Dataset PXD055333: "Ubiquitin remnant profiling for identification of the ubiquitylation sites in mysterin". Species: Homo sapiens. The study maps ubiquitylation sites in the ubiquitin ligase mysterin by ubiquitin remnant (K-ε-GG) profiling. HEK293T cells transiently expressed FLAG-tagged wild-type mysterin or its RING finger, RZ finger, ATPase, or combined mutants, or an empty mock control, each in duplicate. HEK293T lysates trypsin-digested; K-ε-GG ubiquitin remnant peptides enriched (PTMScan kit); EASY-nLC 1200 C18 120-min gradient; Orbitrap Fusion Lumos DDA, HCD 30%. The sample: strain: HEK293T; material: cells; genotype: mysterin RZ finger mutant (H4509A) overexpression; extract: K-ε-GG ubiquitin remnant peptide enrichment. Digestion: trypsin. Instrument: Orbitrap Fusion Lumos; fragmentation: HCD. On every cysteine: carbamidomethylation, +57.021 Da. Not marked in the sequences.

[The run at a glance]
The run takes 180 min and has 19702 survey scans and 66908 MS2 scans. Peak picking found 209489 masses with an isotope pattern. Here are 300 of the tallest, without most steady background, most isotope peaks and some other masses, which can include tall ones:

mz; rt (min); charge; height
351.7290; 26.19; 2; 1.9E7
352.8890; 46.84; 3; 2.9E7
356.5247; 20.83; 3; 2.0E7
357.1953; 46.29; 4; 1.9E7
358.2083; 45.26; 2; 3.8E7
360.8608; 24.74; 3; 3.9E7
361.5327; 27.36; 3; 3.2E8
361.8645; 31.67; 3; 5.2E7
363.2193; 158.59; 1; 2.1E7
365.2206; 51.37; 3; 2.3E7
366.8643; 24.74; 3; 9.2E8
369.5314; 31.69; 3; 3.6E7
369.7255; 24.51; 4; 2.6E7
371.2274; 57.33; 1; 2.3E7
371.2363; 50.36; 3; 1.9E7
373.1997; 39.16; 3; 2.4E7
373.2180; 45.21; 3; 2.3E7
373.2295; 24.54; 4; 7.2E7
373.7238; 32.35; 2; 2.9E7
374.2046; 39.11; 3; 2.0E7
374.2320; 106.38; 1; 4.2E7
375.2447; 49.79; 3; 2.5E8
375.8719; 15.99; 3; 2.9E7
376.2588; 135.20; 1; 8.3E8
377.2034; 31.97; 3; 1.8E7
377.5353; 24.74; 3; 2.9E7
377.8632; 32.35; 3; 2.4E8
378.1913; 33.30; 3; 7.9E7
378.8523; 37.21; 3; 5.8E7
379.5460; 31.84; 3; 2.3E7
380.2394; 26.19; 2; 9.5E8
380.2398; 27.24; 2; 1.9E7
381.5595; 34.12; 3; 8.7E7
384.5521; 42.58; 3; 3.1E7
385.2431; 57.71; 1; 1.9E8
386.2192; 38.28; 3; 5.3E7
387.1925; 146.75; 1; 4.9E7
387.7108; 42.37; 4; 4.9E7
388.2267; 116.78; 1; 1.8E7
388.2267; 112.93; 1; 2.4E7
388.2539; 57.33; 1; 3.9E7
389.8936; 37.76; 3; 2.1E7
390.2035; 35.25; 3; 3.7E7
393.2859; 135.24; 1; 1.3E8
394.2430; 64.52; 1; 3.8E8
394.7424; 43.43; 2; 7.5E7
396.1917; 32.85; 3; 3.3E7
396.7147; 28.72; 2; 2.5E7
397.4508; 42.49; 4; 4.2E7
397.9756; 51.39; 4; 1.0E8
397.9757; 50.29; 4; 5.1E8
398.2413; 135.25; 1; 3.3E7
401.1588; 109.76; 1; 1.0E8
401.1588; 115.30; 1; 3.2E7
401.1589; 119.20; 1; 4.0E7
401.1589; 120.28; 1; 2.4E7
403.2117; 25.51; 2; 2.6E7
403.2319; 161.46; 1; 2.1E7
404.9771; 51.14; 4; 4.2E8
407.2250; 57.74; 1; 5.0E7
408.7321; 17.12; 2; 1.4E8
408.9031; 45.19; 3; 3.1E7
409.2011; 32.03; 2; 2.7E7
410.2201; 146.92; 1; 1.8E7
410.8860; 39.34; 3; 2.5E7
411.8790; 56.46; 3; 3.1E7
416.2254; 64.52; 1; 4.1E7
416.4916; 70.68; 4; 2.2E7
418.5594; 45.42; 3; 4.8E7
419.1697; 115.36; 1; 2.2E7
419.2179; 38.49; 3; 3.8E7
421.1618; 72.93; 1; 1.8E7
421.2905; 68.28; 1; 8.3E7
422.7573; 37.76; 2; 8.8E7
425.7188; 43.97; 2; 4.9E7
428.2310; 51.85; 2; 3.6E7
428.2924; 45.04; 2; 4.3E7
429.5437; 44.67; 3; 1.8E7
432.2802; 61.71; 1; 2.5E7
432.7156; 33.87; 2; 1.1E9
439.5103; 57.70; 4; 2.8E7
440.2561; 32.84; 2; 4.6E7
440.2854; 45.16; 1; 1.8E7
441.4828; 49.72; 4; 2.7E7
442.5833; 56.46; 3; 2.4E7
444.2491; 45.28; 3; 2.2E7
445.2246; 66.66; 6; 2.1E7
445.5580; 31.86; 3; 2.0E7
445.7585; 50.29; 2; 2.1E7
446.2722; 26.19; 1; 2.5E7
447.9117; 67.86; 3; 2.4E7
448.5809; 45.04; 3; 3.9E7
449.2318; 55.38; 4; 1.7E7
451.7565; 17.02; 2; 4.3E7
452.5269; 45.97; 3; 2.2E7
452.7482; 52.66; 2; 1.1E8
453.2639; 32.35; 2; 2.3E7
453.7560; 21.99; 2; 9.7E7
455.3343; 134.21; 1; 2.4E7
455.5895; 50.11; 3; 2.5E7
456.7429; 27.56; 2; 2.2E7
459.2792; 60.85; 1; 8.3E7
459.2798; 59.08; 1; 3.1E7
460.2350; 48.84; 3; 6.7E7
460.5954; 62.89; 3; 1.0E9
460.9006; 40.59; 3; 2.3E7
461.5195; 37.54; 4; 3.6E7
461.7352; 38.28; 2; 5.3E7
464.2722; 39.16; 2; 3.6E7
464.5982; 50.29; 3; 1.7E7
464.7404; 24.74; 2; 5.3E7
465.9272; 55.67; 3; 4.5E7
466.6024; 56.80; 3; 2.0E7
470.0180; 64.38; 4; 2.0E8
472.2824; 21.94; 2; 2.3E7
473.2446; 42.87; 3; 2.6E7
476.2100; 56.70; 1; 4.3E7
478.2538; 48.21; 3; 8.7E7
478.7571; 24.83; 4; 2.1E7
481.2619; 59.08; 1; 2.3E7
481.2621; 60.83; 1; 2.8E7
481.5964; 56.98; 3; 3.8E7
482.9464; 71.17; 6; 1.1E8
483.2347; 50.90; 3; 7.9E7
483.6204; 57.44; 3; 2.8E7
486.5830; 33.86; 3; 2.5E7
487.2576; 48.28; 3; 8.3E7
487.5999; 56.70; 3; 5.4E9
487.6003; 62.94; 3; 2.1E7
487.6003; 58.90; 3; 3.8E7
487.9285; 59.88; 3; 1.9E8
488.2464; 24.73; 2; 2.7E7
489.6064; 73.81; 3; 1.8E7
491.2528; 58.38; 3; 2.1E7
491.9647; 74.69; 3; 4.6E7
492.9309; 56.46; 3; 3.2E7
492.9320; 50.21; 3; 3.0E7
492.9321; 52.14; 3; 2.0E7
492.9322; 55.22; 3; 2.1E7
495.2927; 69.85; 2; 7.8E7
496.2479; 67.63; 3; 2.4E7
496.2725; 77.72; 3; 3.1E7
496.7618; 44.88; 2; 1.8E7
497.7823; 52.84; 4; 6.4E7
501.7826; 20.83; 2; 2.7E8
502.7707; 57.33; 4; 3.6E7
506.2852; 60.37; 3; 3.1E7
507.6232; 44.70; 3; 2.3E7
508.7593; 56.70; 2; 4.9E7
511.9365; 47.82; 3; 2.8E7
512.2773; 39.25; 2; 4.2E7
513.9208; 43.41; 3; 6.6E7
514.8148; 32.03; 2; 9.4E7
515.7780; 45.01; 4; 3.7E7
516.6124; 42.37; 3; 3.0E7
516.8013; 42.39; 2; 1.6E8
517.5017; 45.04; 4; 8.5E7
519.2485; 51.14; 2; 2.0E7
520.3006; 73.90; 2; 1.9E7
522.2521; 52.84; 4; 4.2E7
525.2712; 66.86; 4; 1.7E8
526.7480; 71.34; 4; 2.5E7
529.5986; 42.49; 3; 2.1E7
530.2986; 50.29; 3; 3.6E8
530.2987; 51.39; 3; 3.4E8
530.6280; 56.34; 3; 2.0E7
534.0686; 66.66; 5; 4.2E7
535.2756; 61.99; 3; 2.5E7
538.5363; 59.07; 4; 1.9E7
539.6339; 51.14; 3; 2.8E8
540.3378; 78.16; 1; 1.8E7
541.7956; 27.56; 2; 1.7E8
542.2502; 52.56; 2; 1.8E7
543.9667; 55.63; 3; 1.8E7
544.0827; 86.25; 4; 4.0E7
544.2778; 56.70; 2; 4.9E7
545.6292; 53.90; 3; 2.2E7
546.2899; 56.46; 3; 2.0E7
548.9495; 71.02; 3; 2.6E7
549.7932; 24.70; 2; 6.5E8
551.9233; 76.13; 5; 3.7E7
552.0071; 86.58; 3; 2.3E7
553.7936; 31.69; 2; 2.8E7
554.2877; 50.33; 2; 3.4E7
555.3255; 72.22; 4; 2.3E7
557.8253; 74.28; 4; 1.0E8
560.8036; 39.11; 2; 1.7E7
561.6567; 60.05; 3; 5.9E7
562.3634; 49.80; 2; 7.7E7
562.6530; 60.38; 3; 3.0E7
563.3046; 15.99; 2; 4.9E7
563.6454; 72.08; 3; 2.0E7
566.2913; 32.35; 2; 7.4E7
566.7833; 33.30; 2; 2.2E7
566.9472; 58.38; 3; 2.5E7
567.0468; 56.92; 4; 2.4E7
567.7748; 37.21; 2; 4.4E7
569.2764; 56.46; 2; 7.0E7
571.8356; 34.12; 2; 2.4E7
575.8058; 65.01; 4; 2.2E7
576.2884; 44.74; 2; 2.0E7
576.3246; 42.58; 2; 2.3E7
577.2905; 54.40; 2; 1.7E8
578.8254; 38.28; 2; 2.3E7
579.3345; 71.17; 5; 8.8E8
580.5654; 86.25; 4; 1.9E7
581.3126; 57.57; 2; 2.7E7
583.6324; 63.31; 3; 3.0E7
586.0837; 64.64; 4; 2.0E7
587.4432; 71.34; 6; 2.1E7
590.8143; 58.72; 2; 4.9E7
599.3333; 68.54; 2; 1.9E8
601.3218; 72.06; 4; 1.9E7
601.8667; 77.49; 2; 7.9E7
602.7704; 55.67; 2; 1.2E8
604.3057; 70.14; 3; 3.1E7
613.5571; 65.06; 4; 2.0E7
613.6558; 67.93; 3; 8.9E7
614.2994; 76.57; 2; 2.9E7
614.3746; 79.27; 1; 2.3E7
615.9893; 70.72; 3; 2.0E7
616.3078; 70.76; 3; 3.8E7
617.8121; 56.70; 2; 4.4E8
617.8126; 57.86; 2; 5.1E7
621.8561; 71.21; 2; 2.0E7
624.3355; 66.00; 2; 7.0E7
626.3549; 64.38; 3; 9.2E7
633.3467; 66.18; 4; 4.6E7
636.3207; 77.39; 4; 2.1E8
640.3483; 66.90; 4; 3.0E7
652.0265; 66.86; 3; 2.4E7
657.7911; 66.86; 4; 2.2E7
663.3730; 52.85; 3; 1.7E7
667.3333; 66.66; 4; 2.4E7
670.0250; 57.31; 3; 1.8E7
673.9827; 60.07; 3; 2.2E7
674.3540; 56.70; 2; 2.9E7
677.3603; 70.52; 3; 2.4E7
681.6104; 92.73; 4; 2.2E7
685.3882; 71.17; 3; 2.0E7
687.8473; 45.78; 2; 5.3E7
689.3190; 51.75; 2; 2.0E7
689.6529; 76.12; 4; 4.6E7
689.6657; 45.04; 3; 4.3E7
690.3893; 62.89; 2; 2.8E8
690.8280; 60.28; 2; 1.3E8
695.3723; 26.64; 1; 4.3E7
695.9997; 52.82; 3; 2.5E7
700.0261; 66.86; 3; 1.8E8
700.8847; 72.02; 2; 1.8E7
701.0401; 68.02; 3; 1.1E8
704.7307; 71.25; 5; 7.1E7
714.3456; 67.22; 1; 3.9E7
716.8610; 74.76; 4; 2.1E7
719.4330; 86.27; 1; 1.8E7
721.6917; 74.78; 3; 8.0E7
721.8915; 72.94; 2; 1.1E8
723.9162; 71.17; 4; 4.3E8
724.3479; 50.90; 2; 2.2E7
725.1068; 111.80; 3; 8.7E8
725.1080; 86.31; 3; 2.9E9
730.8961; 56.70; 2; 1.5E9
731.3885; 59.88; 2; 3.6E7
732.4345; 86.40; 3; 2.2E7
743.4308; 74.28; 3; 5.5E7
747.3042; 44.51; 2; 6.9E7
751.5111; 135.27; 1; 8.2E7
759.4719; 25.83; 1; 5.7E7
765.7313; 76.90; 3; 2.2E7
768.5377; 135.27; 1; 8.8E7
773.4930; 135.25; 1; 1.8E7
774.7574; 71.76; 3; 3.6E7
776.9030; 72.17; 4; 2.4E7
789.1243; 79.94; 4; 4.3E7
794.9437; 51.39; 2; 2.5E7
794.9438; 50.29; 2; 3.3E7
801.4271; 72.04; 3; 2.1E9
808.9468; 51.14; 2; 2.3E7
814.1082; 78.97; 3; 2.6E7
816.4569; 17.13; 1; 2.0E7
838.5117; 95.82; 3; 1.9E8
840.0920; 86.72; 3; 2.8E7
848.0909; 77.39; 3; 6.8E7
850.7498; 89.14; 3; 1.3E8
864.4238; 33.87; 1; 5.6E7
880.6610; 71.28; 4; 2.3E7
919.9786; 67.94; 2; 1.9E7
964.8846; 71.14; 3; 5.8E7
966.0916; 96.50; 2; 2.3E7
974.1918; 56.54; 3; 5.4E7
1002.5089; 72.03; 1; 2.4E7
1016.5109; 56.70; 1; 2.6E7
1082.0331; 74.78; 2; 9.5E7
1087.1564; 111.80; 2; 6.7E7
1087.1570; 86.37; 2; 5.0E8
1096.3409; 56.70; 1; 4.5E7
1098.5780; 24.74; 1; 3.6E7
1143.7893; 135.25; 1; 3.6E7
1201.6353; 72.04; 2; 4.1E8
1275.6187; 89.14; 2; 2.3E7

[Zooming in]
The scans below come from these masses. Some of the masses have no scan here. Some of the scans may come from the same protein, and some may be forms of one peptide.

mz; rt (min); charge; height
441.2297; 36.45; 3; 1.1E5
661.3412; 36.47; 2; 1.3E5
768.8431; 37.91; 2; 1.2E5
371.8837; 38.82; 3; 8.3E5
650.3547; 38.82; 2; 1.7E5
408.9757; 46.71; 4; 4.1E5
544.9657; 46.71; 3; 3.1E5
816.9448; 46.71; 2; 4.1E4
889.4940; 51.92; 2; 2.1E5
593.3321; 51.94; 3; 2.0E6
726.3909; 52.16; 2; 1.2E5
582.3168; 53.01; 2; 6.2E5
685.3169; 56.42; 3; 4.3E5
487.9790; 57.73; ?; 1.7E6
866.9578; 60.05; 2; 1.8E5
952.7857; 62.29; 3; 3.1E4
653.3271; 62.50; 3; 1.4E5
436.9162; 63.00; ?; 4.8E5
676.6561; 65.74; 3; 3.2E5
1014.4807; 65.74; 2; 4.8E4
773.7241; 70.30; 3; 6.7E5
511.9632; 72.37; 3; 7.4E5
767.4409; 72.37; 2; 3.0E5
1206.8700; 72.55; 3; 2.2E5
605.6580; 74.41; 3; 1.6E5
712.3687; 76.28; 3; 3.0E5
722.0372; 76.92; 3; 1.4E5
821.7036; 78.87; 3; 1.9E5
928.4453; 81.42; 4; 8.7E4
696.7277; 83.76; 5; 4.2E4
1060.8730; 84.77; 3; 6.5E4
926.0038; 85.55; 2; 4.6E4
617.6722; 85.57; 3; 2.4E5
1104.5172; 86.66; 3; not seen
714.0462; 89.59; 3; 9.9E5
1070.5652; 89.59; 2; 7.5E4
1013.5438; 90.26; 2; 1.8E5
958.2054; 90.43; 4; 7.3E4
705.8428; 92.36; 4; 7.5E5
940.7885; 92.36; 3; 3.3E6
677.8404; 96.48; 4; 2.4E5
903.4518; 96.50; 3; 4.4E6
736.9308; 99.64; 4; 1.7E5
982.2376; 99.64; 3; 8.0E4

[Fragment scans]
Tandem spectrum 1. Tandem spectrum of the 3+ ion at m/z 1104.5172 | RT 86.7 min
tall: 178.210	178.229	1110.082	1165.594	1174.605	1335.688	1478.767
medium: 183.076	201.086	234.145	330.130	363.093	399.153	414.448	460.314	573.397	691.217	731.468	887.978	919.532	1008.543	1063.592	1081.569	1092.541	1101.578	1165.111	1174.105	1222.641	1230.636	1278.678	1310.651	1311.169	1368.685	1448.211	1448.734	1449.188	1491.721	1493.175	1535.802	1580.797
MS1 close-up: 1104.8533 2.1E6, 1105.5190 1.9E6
Match: EAESCDCLQGFQLTHSLGGGTGSGMGTLLISK - 0.50; or EAESCDCLQGFQLTHSLGGGTGSGMGTLLLSK - 0.50
The sequence fits with Ile and with Leu.
Peak labels (best match):
mz,ion
1110.082,y23 2+
1335.688,y15
1165.594,y24-NH3 2+
1174.605,y24 2+ iso1
1535.802,y17
1174.105,y24 2+
234.145,y2
1230.636,y25 2+
1165.111,y24-H2O 2+
1448.211,y28 2+
399.153,b4-H2O
1063.592,y11
731.468,y7
1101.578,y23-NH3 2+
573.397,y5
1491.721,y29 2+
1310.651,y26 2+
330.130,b3
1278.678,y14
183.076,b2-H2O
201.086,b2
460.314,y4
919.532,y9
1081.569,y22 2+

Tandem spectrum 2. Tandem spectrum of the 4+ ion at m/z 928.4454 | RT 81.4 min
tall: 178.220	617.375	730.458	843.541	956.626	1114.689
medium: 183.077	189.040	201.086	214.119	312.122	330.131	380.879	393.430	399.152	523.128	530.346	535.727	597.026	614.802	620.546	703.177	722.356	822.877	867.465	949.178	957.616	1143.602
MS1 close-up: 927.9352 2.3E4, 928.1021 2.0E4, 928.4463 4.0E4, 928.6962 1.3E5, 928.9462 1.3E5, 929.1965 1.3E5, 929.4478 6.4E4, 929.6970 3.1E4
Match: EAESCDCLQGFQLTHSLGGGTGSGM(+15.99)GTLLISK(+114.04)IR - 0.45; or EAESCDCLQGFQLTHSLGGGTGSGM(+15.99)GTLLLSK(+114.04)IR - 0.45
The sequence fits with Ile and with Leu.
Peak labels (best match):
mz,ion
730.458,y5
843.541,y6
617.375,y4
956.626,y7
1114.689,y9
201.086,b2
530.346,y3
1143.602,y22 2+
330.131,b3
523.128,internal-SCDC
399.152,b4-H2O
183.077,b2-H2O
312.122,b3-H2O

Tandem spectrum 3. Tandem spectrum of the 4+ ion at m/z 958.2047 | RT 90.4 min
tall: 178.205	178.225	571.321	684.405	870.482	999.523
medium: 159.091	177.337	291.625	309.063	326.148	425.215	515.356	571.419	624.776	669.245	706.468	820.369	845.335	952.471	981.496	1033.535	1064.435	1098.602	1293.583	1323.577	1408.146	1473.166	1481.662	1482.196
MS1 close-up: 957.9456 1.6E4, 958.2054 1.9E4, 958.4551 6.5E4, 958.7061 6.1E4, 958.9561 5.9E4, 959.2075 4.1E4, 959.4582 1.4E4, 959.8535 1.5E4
Match: MSMK(+114.04)EVDEQMLNVQNK(+114.04)NSSYFVEWIPNNVK - 0.35; or something unlisted - 0.65
Peak labels:
mz,ion
571.321,y5
999.523,y8
870.482,y7
684.405,y6
159.091,immonium W
1098.602,y9
425.215,internal-PNNV
326.148,internal-PNN
820.369,b6
1064.435,b8

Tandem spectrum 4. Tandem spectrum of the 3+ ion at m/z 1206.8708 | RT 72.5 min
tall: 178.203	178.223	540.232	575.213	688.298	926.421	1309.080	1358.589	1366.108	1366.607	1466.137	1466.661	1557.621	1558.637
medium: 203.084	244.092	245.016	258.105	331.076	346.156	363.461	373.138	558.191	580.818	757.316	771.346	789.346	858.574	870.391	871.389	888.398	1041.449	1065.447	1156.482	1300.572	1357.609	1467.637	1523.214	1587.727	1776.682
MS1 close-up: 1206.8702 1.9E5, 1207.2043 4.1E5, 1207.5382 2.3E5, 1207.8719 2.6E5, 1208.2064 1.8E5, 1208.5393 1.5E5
Match: AMDQEITVNPQFVQK(+114.04)SMGSQEDDSGNKPSSYS - 0.90
Peak labels:
mz,ion
1309.080,y23 2+
1366.607,y24 2+ iso1
575.213,b5
540.232,y5
1558.637,y15 iso1
1366.108,y24 2+
926.421,y9
1557.621,y15
688.298,b6
373.138,internal-DQE
789.346,b7
1357.609,b12-NH3
1467.637,b26-NH3 2+
1300.572,y23-NH3 2+
1041.449,y10
1156.482,y11
871.389,b8-NH3
870.391,b8-H2O
771.346,b7-H2O
558.191,b5-NH3
203.084,b2
244.092,internal-DQ

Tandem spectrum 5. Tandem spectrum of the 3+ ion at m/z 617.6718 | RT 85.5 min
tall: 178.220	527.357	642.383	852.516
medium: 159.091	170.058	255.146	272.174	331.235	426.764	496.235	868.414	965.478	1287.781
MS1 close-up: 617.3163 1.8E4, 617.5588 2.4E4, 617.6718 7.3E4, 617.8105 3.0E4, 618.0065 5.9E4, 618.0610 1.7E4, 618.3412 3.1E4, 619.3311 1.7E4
Match: WLDLK(+114.04)DNPLDPVLAK - 0.90
Peak labels:
mz,ion
527.357,y5
642.383,y6
852.516,y8
159.091,immonium W
272.174,a2
331.235,y3
868.414,b6-NH3
426.764,y8 2+

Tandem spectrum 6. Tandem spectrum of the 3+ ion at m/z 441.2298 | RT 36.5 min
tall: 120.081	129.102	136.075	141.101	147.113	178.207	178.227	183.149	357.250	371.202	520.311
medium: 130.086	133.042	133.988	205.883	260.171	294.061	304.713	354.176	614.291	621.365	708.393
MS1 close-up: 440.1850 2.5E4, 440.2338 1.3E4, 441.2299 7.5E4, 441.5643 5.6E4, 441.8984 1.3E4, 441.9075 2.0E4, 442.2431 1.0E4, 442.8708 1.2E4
Match: K(+114.04)QQDSTYPIK - 0.99
Peak labels:
mz,ion
357.250,y3
136.075,immonium Y
129.102,y1-H2O
520.311,y4
147.113,y1
371.202,b2
708.393,y6
621.365,y5
354.176,b2-NH3
614.291,b4
130.086,y1-NH3

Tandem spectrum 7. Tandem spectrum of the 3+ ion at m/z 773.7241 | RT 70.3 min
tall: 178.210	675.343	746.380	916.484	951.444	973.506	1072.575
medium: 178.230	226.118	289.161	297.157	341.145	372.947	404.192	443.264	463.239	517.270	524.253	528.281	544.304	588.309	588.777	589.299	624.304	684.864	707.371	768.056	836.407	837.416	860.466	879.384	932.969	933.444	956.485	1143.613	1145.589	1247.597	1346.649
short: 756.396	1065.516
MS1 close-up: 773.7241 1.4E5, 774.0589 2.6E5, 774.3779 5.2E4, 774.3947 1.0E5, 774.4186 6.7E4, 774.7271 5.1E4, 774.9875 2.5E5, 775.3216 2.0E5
Match: K(+114.04)TVTYEDPQAVGGLASALDNR - 0.99
Peak labels:
mz,ion
973.506,y10
746.380,y7
675.343,y6
951.444,b7
916.484,y9
1072.575,y11
226.118,internal-PQ
289.161,y2
624.304,b10 2+
588.777,b9 2+
1143.613,y12
1247.597,b10
588.309,y5
933.444,b7-H2O
517.270,y4
443.264,b3
528.281,y11-NH3 2+
707.371,b5
404.192,y3
684.864,y14 2+
956.485,y10-NH3
768.056,prec-NH3 3+
836.407,b6
341.145,internal-DPQ
297.157,internal-PQA
544.304,b4
1346.649,b11

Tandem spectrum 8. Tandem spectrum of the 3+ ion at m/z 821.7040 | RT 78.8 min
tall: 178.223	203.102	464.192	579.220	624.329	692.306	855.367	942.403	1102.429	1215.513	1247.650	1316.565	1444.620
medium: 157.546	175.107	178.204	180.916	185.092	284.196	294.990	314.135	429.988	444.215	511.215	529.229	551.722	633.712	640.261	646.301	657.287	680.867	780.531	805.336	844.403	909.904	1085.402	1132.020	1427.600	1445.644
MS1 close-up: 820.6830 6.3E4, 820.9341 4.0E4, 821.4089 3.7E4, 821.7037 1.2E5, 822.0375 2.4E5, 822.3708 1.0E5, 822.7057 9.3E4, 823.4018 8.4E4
Match: TTESNIMK(+114.04)QTICSYLDCER - 0.99
Peak labels:
mz,ion
1102.429,y8
942.403,y7
692.306,y5
1316.565,y10
579.220,y4
1444.620,y11
855.367,y6
1215.513,y9
203.102,b2
464.192,y3
185.092,b2-H2O
175.107,a2
1427.600,y11-NH3
646.301,b6
1085.402,y8-NH3
551.722,y8 2+
314.135,b3-H2O

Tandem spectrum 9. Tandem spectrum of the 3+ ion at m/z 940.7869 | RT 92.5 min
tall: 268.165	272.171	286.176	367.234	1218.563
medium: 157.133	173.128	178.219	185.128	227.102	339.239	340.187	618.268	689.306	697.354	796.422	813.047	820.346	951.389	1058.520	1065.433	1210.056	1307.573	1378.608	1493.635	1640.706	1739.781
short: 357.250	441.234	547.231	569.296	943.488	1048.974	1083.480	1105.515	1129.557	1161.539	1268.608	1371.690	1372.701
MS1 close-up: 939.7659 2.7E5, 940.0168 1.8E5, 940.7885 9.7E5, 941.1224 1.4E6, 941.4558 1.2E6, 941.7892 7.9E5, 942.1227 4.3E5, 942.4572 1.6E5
Match: ALTVPELTQQVFDAK(+114.04)NMMAACDPR - 0.99
Peak labels:
mz,ion
272.171,y2
268.165,b3-H2O
1218.563,y20 2+
286.176,b3
367.234,b4-H2O
1640.706,y13
1065.433,y9
689.306,y6
185.128,b2
820.346,y7
618.268,y5
157.133,a2
1378.608,y11
1493.635,y12
951.389,y8
1210.056,y20-NH3 2+
697.354,internal-PELTQQ
1307.573,y10
1739.781,y14
227.102,internal-PE
340.187,internal-PEL
1048.974,y17 2+
547.231,y4
569.296,internal-PELTQ
1105.515,y18 2+
441.234,internal-PELT

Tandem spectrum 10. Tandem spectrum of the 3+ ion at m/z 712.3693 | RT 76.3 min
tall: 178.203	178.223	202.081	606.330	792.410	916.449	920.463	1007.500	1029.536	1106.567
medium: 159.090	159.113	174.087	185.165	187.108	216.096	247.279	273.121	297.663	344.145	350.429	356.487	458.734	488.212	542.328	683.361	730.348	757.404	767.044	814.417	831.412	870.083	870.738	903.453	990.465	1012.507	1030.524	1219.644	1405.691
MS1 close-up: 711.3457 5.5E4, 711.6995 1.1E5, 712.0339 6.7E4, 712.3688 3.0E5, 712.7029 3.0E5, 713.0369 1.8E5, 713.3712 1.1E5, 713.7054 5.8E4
Match: NSASQK(+114.04)SVIVSQWTNMLK - 0.99
Peak labels:
mz,ion
1007.500,y8
1106.567,y9
792.410,y6
606.330,y5
1029.536,b9
916.449,b8
202.081,b2
920.463,y7
1219.644,y10
273.121,b3
159.090,immonium W
216.096,internal-SQ
1012.507,b9-NH3
730.348,b6
187.108,internal-SV
990.465,y8-NH3
488.212,b5
159.113,internal-SV-CO
174.087,a2
542.328,internal-K(+114.04)SVI
458.734,b8 2+

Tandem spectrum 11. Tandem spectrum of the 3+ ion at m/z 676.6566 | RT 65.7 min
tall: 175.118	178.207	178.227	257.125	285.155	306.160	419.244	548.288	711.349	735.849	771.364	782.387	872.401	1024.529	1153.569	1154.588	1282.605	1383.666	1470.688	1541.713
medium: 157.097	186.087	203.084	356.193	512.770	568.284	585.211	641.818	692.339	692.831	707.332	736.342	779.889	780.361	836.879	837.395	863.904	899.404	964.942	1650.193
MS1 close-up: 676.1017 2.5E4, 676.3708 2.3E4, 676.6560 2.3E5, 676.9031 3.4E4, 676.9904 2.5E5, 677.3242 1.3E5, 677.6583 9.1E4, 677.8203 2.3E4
Match: VGQAMASTEEK(+114.04)AYEIMR - 0.99
Peak labels:
mz,ion
782.387,y6
711.349,y5
1153.569,y8
548.288,y4
1024.529,y7
1282.605,y9
1470.688,y11
419.244,y3
872.401,y14 2+
771.364,y12 2+
285.155,b3
306.160,y2
257.125,internal-GQA
735.849,y11 2+
1383.666,y10
1541.713,y12
175.118,y1
964.942,y16 2+
157.097,b2
203.084,internal-AM
568.284,y8-H2O 2+
512.770,y7 2+
836.879,y13 2+
692.339,y10 2+
356.193,b4
863.904,y14-NH3 2+
186.087,internal-GQ
641.818,y9 2+

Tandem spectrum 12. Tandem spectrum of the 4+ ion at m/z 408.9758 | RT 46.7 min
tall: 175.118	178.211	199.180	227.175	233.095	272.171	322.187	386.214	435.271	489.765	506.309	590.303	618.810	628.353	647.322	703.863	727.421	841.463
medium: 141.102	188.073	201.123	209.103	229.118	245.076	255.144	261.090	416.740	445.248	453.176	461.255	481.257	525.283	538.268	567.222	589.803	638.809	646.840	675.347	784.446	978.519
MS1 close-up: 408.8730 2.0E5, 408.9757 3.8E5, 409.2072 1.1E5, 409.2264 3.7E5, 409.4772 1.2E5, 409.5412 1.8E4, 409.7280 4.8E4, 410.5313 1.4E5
Match: IILDEAHNVK(+114.04)NPR - 0.99
Peak labels:
mz,ion
199.180,a2
841.463,y6
647.322,y10 2+
272.171,y2
489.765,y7 2+
727.421,y5
175.118,y1
386.214,y3
227.175,b2
703.863,y11 2+
628.353,y4
481.257,y7-NH3 2+
525.283,y8 2+
201.123,internal-LD-CO
638.809,y10-NH3 2+
978.519,y7
209.103,internal-AH
589.803,y9 2+
245.076,internal-DE
229.118,internal-LD
255.144,y2-NH3

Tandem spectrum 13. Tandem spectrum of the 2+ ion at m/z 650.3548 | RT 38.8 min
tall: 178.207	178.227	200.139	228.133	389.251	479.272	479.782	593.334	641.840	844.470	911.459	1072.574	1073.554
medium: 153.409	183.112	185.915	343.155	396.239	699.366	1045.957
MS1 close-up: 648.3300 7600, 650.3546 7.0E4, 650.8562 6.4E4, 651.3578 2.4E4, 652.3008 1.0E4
Match: NLDISRPDK(+114.04)K - 0.80; or NLDISRPDKK(+114.04) - 0.20
The site of the modification is ambiguous.
Peak labels (best match):
mz,ion
1072.574,y8
200.139,a2
389.251,y2
911.459,b8
593.334,y9 2+
844.470,y6
228.133,b2
479.272,y7 2+
641.840,prec-NH3 2+
699.366,b6
343.155,b3

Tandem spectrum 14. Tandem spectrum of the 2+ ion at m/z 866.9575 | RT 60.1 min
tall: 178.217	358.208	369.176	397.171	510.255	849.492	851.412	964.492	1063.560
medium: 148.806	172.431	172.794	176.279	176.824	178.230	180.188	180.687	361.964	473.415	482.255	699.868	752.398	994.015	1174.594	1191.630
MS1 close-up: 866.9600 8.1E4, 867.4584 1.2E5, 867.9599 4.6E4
Match: DLAK(+114.04)QVLSGSGESVTK - 0.90
Peak labels:
mz,ion
1063.560,y11
964.492,y10
851.412,y9
1191.630,y12
1174.594,y12-NH3
752.398,b6-NH3

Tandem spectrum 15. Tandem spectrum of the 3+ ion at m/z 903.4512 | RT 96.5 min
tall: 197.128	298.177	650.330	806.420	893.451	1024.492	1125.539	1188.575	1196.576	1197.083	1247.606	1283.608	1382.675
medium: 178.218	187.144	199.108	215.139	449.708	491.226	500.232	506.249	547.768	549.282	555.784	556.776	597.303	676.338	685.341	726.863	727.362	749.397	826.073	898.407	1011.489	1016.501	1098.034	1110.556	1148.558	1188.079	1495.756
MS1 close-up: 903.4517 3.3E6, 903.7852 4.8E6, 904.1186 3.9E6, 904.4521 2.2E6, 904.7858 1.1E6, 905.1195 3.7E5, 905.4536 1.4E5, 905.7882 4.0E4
Match: LTTPTYGDLNHLVSATMSGVTTCLR - 0.99
Peak labels:
mz,ion
1197.083,y22 2+
893.451,y8
1283.608,y12
806.420,y7
1382.675,y13
1125.539,y10
1024.492,y9
650.330,y5
298.177,b3-H2O
197.128,b2-H2O
1247.606,y23 2+
1196.576,y11
1188.575,y22-NH3 2+
749.397,y6
1098.034,y20 2+
1016.501,y19 2+
1495.756,y14
1148.558,y21 2+
187.144,a2
215.139,b2
1188.079,y22-H2O 2+
549.282,y4
199.108,internal-TP

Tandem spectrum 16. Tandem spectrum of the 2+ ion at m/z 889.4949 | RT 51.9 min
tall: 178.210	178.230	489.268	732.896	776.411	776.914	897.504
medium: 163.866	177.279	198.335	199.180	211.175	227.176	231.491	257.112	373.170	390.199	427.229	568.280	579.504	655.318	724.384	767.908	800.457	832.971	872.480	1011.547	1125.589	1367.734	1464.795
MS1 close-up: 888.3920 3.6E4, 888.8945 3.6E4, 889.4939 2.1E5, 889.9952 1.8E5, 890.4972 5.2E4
Match: IISPK(+114.04)NNPPTIVQDK - 0.99
Peak labels:
mz,ion
732.896,y12 2+
897.504,y8
776.914,y13 2+ iso1
776.411,y13 2+
489.268,y4
1011.547,y9
1125.589,y10
390.199,y3
1464.795,y12
800.457,y7
427.229,internal-SPK(+114.04)
568.280,internal-PK(+114.04)NN
227.176,b2
373.170,y3-NH3
1367.734,y11
199.180,a2
724.384,y12-NH3 2+

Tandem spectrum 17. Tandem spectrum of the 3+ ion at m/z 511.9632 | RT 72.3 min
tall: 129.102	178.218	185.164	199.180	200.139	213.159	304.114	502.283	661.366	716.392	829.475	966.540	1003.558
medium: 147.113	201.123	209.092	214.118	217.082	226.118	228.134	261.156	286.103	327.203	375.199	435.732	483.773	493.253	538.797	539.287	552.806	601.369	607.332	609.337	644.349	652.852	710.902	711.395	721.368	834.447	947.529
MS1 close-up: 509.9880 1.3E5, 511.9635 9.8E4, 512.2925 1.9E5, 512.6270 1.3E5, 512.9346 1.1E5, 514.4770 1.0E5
Match: LVNLQHLDLLNNK - 0.99
Peak labels:
mz,ion
185.164,a2
661.366,y11 2+
966.540,y8
829.475,y7
716.392,y6
129.102,y1-H2O
213.159,b2
200.139,internal-NL-CO
710.902,y12 2+
261.156,y2
375.199,y3
652.852,y11-NH3 2+
483.773,y8 2+
601.369,y5
493.253,internal-NLQH
538.797,y9-H2O 2+
539.287,y9-NH3 2+
147.113,y1
214.118,internal-VN
228.134,internal-NL
327.203,b3

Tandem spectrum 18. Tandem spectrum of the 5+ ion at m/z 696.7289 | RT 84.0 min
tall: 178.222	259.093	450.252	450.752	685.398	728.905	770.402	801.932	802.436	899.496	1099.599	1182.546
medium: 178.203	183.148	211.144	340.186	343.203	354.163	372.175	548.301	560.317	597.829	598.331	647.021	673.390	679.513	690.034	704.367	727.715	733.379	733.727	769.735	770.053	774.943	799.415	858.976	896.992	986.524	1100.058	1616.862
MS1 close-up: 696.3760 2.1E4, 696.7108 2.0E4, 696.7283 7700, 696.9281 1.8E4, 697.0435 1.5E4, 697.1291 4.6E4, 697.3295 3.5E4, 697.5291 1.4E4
Match: no peptide assigned

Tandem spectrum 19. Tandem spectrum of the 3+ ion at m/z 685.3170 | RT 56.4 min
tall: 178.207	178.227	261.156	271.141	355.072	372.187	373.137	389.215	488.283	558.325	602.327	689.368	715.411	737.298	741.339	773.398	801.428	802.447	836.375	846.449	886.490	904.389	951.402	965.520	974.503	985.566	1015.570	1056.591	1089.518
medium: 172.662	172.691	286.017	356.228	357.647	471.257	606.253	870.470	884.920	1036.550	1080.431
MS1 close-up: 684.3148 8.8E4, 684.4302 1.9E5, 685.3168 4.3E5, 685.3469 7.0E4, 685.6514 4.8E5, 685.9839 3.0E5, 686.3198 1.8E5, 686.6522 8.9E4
Match: M(+15.99)SMK(+114.04)EVDEQMLNVQNK - 0.60; or MSM(+15.99)K(+114.04)EVDEQMLNVQNK - 0.35
The site of the modification is ambiguous.
Peak labels (best match):
mz,ion
715.411,y6
846.449,y7
602.327,y5
261.156,y2
372.187,y3-NH3
389.215,y3
488.283,y4
951.402,b7
836.375,b6
373.137,internal-DEQ
737.298,b5
974.503,y8
1080.431,b8
471.257,y4-NH3

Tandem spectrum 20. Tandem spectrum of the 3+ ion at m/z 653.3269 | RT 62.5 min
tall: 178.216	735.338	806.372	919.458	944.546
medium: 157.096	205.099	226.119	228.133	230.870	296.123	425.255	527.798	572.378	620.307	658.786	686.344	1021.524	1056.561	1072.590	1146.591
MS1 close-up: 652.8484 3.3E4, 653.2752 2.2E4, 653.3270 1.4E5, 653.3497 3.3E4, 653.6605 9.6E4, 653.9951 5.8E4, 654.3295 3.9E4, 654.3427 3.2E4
Match: ESQK(+114.04)PQGGILADDMGLGK - 0.90
Peak labels:
mz,ion
806.372,y8
919.458,y9
735.338,y7
1021.524,b9-H2O
1146.591,y12
620.307,y6
686.344,y14 2+
228.133,internal-GGI

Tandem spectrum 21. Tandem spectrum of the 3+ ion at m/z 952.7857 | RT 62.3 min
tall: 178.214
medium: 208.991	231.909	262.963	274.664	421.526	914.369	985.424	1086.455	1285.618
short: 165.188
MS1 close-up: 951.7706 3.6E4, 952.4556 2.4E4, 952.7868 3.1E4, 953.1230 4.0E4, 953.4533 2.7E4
Match: GTQPVGSLELK(+114.04)SACQVTAGGSSQCYR picked at isotope +1 - 0.60; or something unlisted - 0.40
Peak labels:
mz,ion
1086.455,y10
914.369,y8
985.424,y9

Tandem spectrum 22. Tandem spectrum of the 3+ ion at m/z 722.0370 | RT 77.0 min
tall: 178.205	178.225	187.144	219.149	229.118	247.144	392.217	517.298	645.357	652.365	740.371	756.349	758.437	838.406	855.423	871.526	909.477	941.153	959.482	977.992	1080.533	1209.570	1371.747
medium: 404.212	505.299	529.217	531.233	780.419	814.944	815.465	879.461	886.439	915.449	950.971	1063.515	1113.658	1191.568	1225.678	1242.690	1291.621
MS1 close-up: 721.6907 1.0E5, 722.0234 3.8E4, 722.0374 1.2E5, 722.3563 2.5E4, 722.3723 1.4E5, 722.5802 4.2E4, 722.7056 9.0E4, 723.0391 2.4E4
Match: FVCEGTVEEK(+114.04)ILQLQEK - 0.99
Peak labels:
mz,ion
219.149,a2
758.437,y6
959.482,y15 2+
871.526,y7
1371.747,y10
517.298,y4
247.144,b2
645.357,y5
229.118,internal-VE
879.461,y14 2+
1113.658,y8
1242.690,y9
950.971,y15-NH3 2+
404.212,y3
814.944,y13 2+
1225.678,y9-NH3
Looks chimeric with: LGEDNINVVEGNEQFISASK [z=3] - y5 505.299, y6 652.365, b7 756.349, y7 780.419, b8 855.423, y10 1080.533, y11 1209.570

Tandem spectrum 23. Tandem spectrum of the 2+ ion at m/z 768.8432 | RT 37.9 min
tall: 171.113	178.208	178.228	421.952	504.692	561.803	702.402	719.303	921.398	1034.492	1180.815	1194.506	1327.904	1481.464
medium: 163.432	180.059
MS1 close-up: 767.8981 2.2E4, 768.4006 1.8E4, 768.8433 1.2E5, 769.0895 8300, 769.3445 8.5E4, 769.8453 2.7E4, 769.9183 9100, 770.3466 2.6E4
Match: VAGDCLDEK(+114.04)QCK - 0.70; or VAGDCLDEKQCK(+114.04) - 0.20
The site of the modification is ambiguous.
Peak labels (best match):
mz,ion
921.398,y6
1034.492,y7
1194.506,y8
719.303,y11 2+
171.113,b2

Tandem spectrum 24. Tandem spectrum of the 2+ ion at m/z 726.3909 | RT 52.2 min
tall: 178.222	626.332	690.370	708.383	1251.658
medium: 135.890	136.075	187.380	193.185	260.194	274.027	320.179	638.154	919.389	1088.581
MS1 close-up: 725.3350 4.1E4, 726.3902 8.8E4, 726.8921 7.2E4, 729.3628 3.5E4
Match: LSYEK(+114.04)QDTLLK - 0.80; or LSYEKQDTLLK(+114.04) - 0.10
The site of the modification is ambiguous.
Peak labels (best match):
mz,ion
626.332,y9 2+
1251.658,y9
1088.581,y8
260.194,y2
136.075,immonium Y

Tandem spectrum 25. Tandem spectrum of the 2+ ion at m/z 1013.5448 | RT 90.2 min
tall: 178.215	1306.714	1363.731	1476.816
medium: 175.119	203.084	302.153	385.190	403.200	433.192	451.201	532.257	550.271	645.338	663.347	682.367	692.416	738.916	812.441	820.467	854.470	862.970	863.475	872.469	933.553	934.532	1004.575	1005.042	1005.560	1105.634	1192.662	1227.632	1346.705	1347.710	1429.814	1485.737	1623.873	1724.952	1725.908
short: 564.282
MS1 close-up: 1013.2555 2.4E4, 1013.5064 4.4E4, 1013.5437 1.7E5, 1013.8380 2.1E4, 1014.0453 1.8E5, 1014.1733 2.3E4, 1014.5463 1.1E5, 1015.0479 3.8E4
Match: MAVTFIGNSTAIQELFKR - 0.99
Peak labels:
mz,ion
1363.731,y12
1476.816,y13
1306.714,y11
1192.662,y10
1004.575,y8
1623.873,y14
1105.634,y9
1347.710,y12-NH3 iso1
1346.705,y12-NH3
820.467,y6
550.271,b5
203.084,b2
863.475,y15 2+ iso1
532.257,b5-H2O
1005.042,prec-NH3 2+
933.553,y7
862.970,y15 2+
385.190,b4-H2O
403.200,b4
302.153,b3
1724.952,y15
854.470,y15-NH3 2+
682.367,y12 2+
812.441,y14 2+
175.119,y1
738.916,y13 2+
645.338,b6-H2O
692.416,y5
663.347,b6

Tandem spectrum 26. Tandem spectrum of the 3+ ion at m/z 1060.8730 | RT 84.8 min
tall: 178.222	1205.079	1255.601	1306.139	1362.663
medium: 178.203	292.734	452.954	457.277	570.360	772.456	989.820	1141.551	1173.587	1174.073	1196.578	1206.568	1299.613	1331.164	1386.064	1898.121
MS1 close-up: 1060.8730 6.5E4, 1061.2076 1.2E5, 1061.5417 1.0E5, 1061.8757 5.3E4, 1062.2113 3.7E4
Match: TLK(+114.04)LTTPTYGDLNHLVSATM(+15.99)SGVTTCLR - 0.60; or something unlisted - 0.40
Peak labels:
mz,ion
1205.079,y22 2+
1362.663,y25 2+
1306.139,y24 2+
1255.601,y23 2+
457.277,b3
1299.613,y12
570.360,b4
1196.578,y22-NH3 2+
772.456,b6

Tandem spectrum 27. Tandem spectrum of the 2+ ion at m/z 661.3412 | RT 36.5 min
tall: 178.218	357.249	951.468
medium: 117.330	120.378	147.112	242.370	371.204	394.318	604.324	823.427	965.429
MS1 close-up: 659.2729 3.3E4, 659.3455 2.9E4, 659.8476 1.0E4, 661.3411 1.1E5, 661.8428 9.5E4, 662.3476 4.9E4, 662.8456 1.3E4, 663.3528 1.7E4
Same neutral mass as scan 6, in a different charge state and at about the same time. Shared peaks include scan 6's b2, y1 and y3.
Match: K(+114.04)QQDSTYPIK - 0.90
Peak labels:
mz,ion
357.249,y3
951.468,y8
371.204,b2
965.429,b7
823.427,y7
604.324,y5-NH3
147.112,y1

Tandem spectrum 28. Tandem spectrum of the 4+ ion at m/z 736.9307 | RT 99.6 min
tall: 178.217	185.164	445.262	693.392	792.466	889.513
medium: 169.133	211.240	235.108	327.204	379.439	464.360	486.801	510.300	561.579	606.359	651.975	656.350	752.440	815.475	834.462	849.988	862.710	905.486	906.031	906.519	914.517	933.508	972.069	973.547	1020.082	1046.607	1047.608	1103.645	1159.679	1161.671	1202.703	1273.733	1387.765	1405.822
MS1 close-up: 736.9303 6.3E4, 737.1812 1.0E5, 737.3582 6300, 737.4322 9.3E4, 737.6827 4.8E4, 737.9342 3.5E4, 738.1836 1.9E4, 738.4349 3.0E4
Match: LVNLQHLDLLNNK(+114.04)LVTLPVSFAQLK - 0.99
Peak labels:
mz,ion
889.513,y8
445.262,y8 2+
693.392,y6
185.164,a2
792.466,y7
1159.679,b10
1047.608,b9 iso1
1103.645,y10
1387.765,b12
1046.607,b9
1020.082,b17-NH3 2+
327.204,b3
1273.733,b11
972.069,b16 2+
606.359,y5
1161.671,b20-NH3 2+
1202.703,y11
933.508,b8
235.108,internal-SF

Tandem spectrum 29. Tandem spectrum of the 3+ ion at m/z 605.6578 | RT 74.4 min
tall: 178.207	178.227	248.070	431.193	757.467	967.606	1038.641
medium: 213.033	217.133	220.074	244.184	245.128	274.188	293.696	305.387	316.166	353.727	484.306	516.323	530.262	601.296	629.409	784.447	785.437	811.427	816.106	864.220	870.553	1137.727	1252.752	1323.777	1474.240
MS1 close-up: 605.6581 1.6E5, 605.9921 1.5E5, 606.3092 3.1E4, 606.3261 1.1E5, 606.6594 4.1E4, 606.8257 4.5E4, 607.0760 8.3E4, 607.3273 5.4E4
Match: SCPFADVAPLQLK(+114.04)VR - 0.99
Peak labels:
mz,ion
967.606,y7
1038.641,y8
431.193,internal-PFAD
757.467,y5
248.070,b2
870.553,y6
484.306,y7 2+
629.409,y4
245.128,internal-PF
1323.777,y11
516.323,y3
217.133,internal-PF-CO
530.262,internal-PFADV
316.166,internal-PFA
601.296,internal-PFADVA
784.447,y13 2+
220.074,a2
274.188,y2

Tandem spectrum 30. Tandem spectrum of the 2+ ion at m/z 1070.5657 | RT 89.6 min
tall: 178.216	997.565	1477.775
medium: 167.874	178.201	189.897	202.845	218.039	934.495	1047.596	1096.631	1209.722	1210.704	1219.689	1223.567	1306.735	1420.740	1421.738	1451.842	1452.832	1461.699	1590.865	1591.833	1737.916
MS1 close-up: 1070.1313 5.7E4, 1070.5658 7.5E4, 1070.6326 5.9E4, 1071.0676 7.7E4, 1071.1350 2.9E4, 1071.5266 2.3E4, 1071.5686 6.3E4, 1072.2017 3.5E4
Relative to scan 25, the neutral mass is about 114.04 Da heavier. Shifted by that mass: that scan's y6 to 934.495, y7 to 1047.596, y9 to 1219.689, y11 to 1420.740, y12 to 1477.775.
Match: MAVTFIGNSTAIQELFK(+114.04)R - 0.90
Peak labels:
mz,ion
1477.775,y12
1590.865,y13
1306.735,y10
1047.596,y7
1421.738,y11 iso1
1219.689,y9
1737.916,y14
1420.740,y11
934.495,y6

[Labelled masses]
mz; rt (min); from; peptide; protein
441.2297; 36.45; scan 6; K(+114.04)QQDSTYPIK; STT3A
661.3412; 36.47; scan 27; K(+114.04)QQDSTYPIK; STT3A
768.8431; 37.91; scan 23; VAGDCLDEK(+114.04)QCK (site uncertain); LRRC59
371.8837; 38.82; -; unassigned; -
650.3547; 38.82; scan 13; NLDISRPDK(+114.04)K (site uncertain); STT3A
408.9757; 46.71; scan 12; IILDEAHNVK(+114.04)NPR; TTF2
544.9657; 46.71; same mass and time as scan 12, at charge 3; IILDEAHNVK(+114.04)NPR; TTF2
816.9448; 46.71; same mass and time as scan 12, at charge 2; IILDEAHNVK(+114.04)NPR; TTF2
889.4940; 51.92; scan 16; IISPK(+114.04)NNPPTIVQDK; TOM1L2
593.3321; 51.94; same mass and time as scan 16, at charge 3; IISPK(+114.04)NNPPTIVQDK; TOM1L2
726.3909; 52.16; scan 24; LSYEK(+114.04)QDTLLK (site uncertain); STT3A
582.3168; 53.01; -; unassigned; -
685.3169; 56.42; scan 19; M(+15.99)SMK(+114.04)EVDEQMLNVQNK (site uncertain); TUBB (or a close relative)
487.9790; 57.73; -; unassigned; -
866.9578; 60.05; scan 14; DLAK(+114.04)QVLSGSGESVTK; TTF2
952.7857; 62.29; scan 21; GTQPVGSLELK(+114.04)SACQVTAGGSSQCYR picked at isotope +1 (uncertain); TTF2, if the peptide is right
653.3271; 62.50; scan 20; ESQK(+114.04)PQGGILADDMGLGK; TTF2
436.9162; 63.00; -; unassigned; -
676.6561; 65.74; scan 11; VGQAMASTEEK(+114.04)AYEIMR; STT3A
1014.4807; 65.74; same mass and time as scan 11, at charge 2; VGQAMASTEEK(+114.04)AYEIMR; STT3A
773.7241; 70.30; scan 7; K(+114.04)TVTYEDPQAVGGLASALDNR; TOM1L2
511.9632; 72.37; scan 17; LVNLQHLDLLNNK; LRRC59
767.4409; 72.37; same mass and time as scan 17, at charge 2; LVNLQHLDLLNNK; LRRC59
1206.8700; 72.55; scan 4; AMDQEITVNPQFVQK(+114.04)SMGSQEDDSGNKPSSYS; COPS3
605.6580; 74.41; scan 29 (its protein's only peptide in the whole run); SCPFADVAPLQLK(+114.04)VR; SIVA1 (rests on one peptide)
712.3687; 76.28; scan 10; NSASQK(+114.04)SVIVSQWTNMLK; TTF2
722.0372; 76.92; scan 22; FVCEGTVEEK(+114.04)ILQLQEK; TTF2
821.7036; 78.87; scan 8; TTESNIMK(+114.04)QTICSYLDCER; DZIP3
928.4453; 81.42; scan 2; EAESCDCLQGFQLTHSLGGGTGSGM(+15.99)GTLLISK(+114.04)IR (I or L uncertain); TUBB (or a close relative)
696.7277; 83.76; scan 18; unassigned; -
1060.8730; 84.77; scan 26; TLK(+114.04)LTTPTYGDLNHLVSATM(+15.99)SGVTTCLR (uncertain); TUBB (or a close relative), if the peptide is right
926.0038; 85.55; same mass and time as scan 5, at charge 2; WLDLK(+114.04)DNPLDPVLAK; LRRC59
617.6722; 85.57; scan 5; WLDLK(+114.04)DNPLDPVLAK; LRRC59
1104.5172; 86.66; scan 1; EAESCDCLQGFQLTHSLGGGTGSGMGTLLISK (I or L uncertain); TUBB (or a close relative)
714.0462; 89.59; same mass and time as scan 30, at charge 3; MAVTFIGNSTAIQELFK(+114.04)R; TUBB
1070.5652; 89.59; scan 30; MAVTFIGNSTAIQELFK(+114.04)R; TUBB
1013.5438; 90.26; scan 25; MAVTFIGNSTAIQELFKR; TUBB
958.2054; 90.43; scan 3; MSMK(+114.04)EVDEQMLNVQNK(+114.04)NSSYFVEWIPNNVK (only a guess); TUBB (or a close relative), if the peptide is right
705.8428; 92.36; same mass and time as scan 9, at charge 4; ALTVPELTQQVFDAK(+114.04)NMMAACDPR; TUBB
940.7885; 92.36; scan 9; ALTVPELTQQVFDAK(+114.04)NMMAACDPR; TUBB
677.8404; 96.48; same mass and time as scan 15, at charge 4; LTTPTYGDLNHLVSATMSGVTTCLR; TUBB (or a close relative)
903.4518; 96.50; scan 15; LTTPTYGDLNHLVSATMSGVTTCLR; TUBB (or a close relative)
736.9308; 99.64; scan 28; LVNLQHLDLLNNK(+114.04)LVTLPVSFAQLK; LRRC59
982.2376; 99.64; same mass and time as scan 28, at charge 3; LVNLQHLDLLNNK(+114.04)LVTLPVSFAQLK; LRRC59

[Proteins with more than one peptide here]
- Scans 1, 2, 9, 15, 19, 25 and 30: 6 peptides of Tubulin beta chain (TUBB, P07437). These scans cover residues 123-156, 217-241, 283-306, 321-336 and 363-380 of its 444 residues. 4 of the peptides could also come from a close relative. Scans 3 and 26 may belong here too.
- Scans 5, 17, 23 and 28: 4 peptides of Leucine-rich repeat-containing protein 59 (LRRC59, Q96AG4). These scans cover residues 84-108 and 112-138 of its 307 residues.
- Scans 6, 11, 13, 24 and 27: 4 peptides of Dolichyl-diphosphooligosaccharide--protein glycosyltransferase subunit STT3A (STT3A, P46977). These scans cover residues 9-19, 432-441, 444-453 and 555-571 of its 705 residues.
- Scans 7 and 16: 2 peptides of TOM1-like protein 2 (TOM1L2, Q6ZVM7). These scans cover residues 102-116 and 400-420 of its 507 residues.
- Scans 10, 12, 14, 20 and 22: 5 peptides of Transcription termination factor 2 (TTF2, Q9UNY4). These scans cover residues 585-602, 734-746, 1006-1023, 1116-1132 and 1135-1150 of its 1162 residues. Scan 21 may belong here too.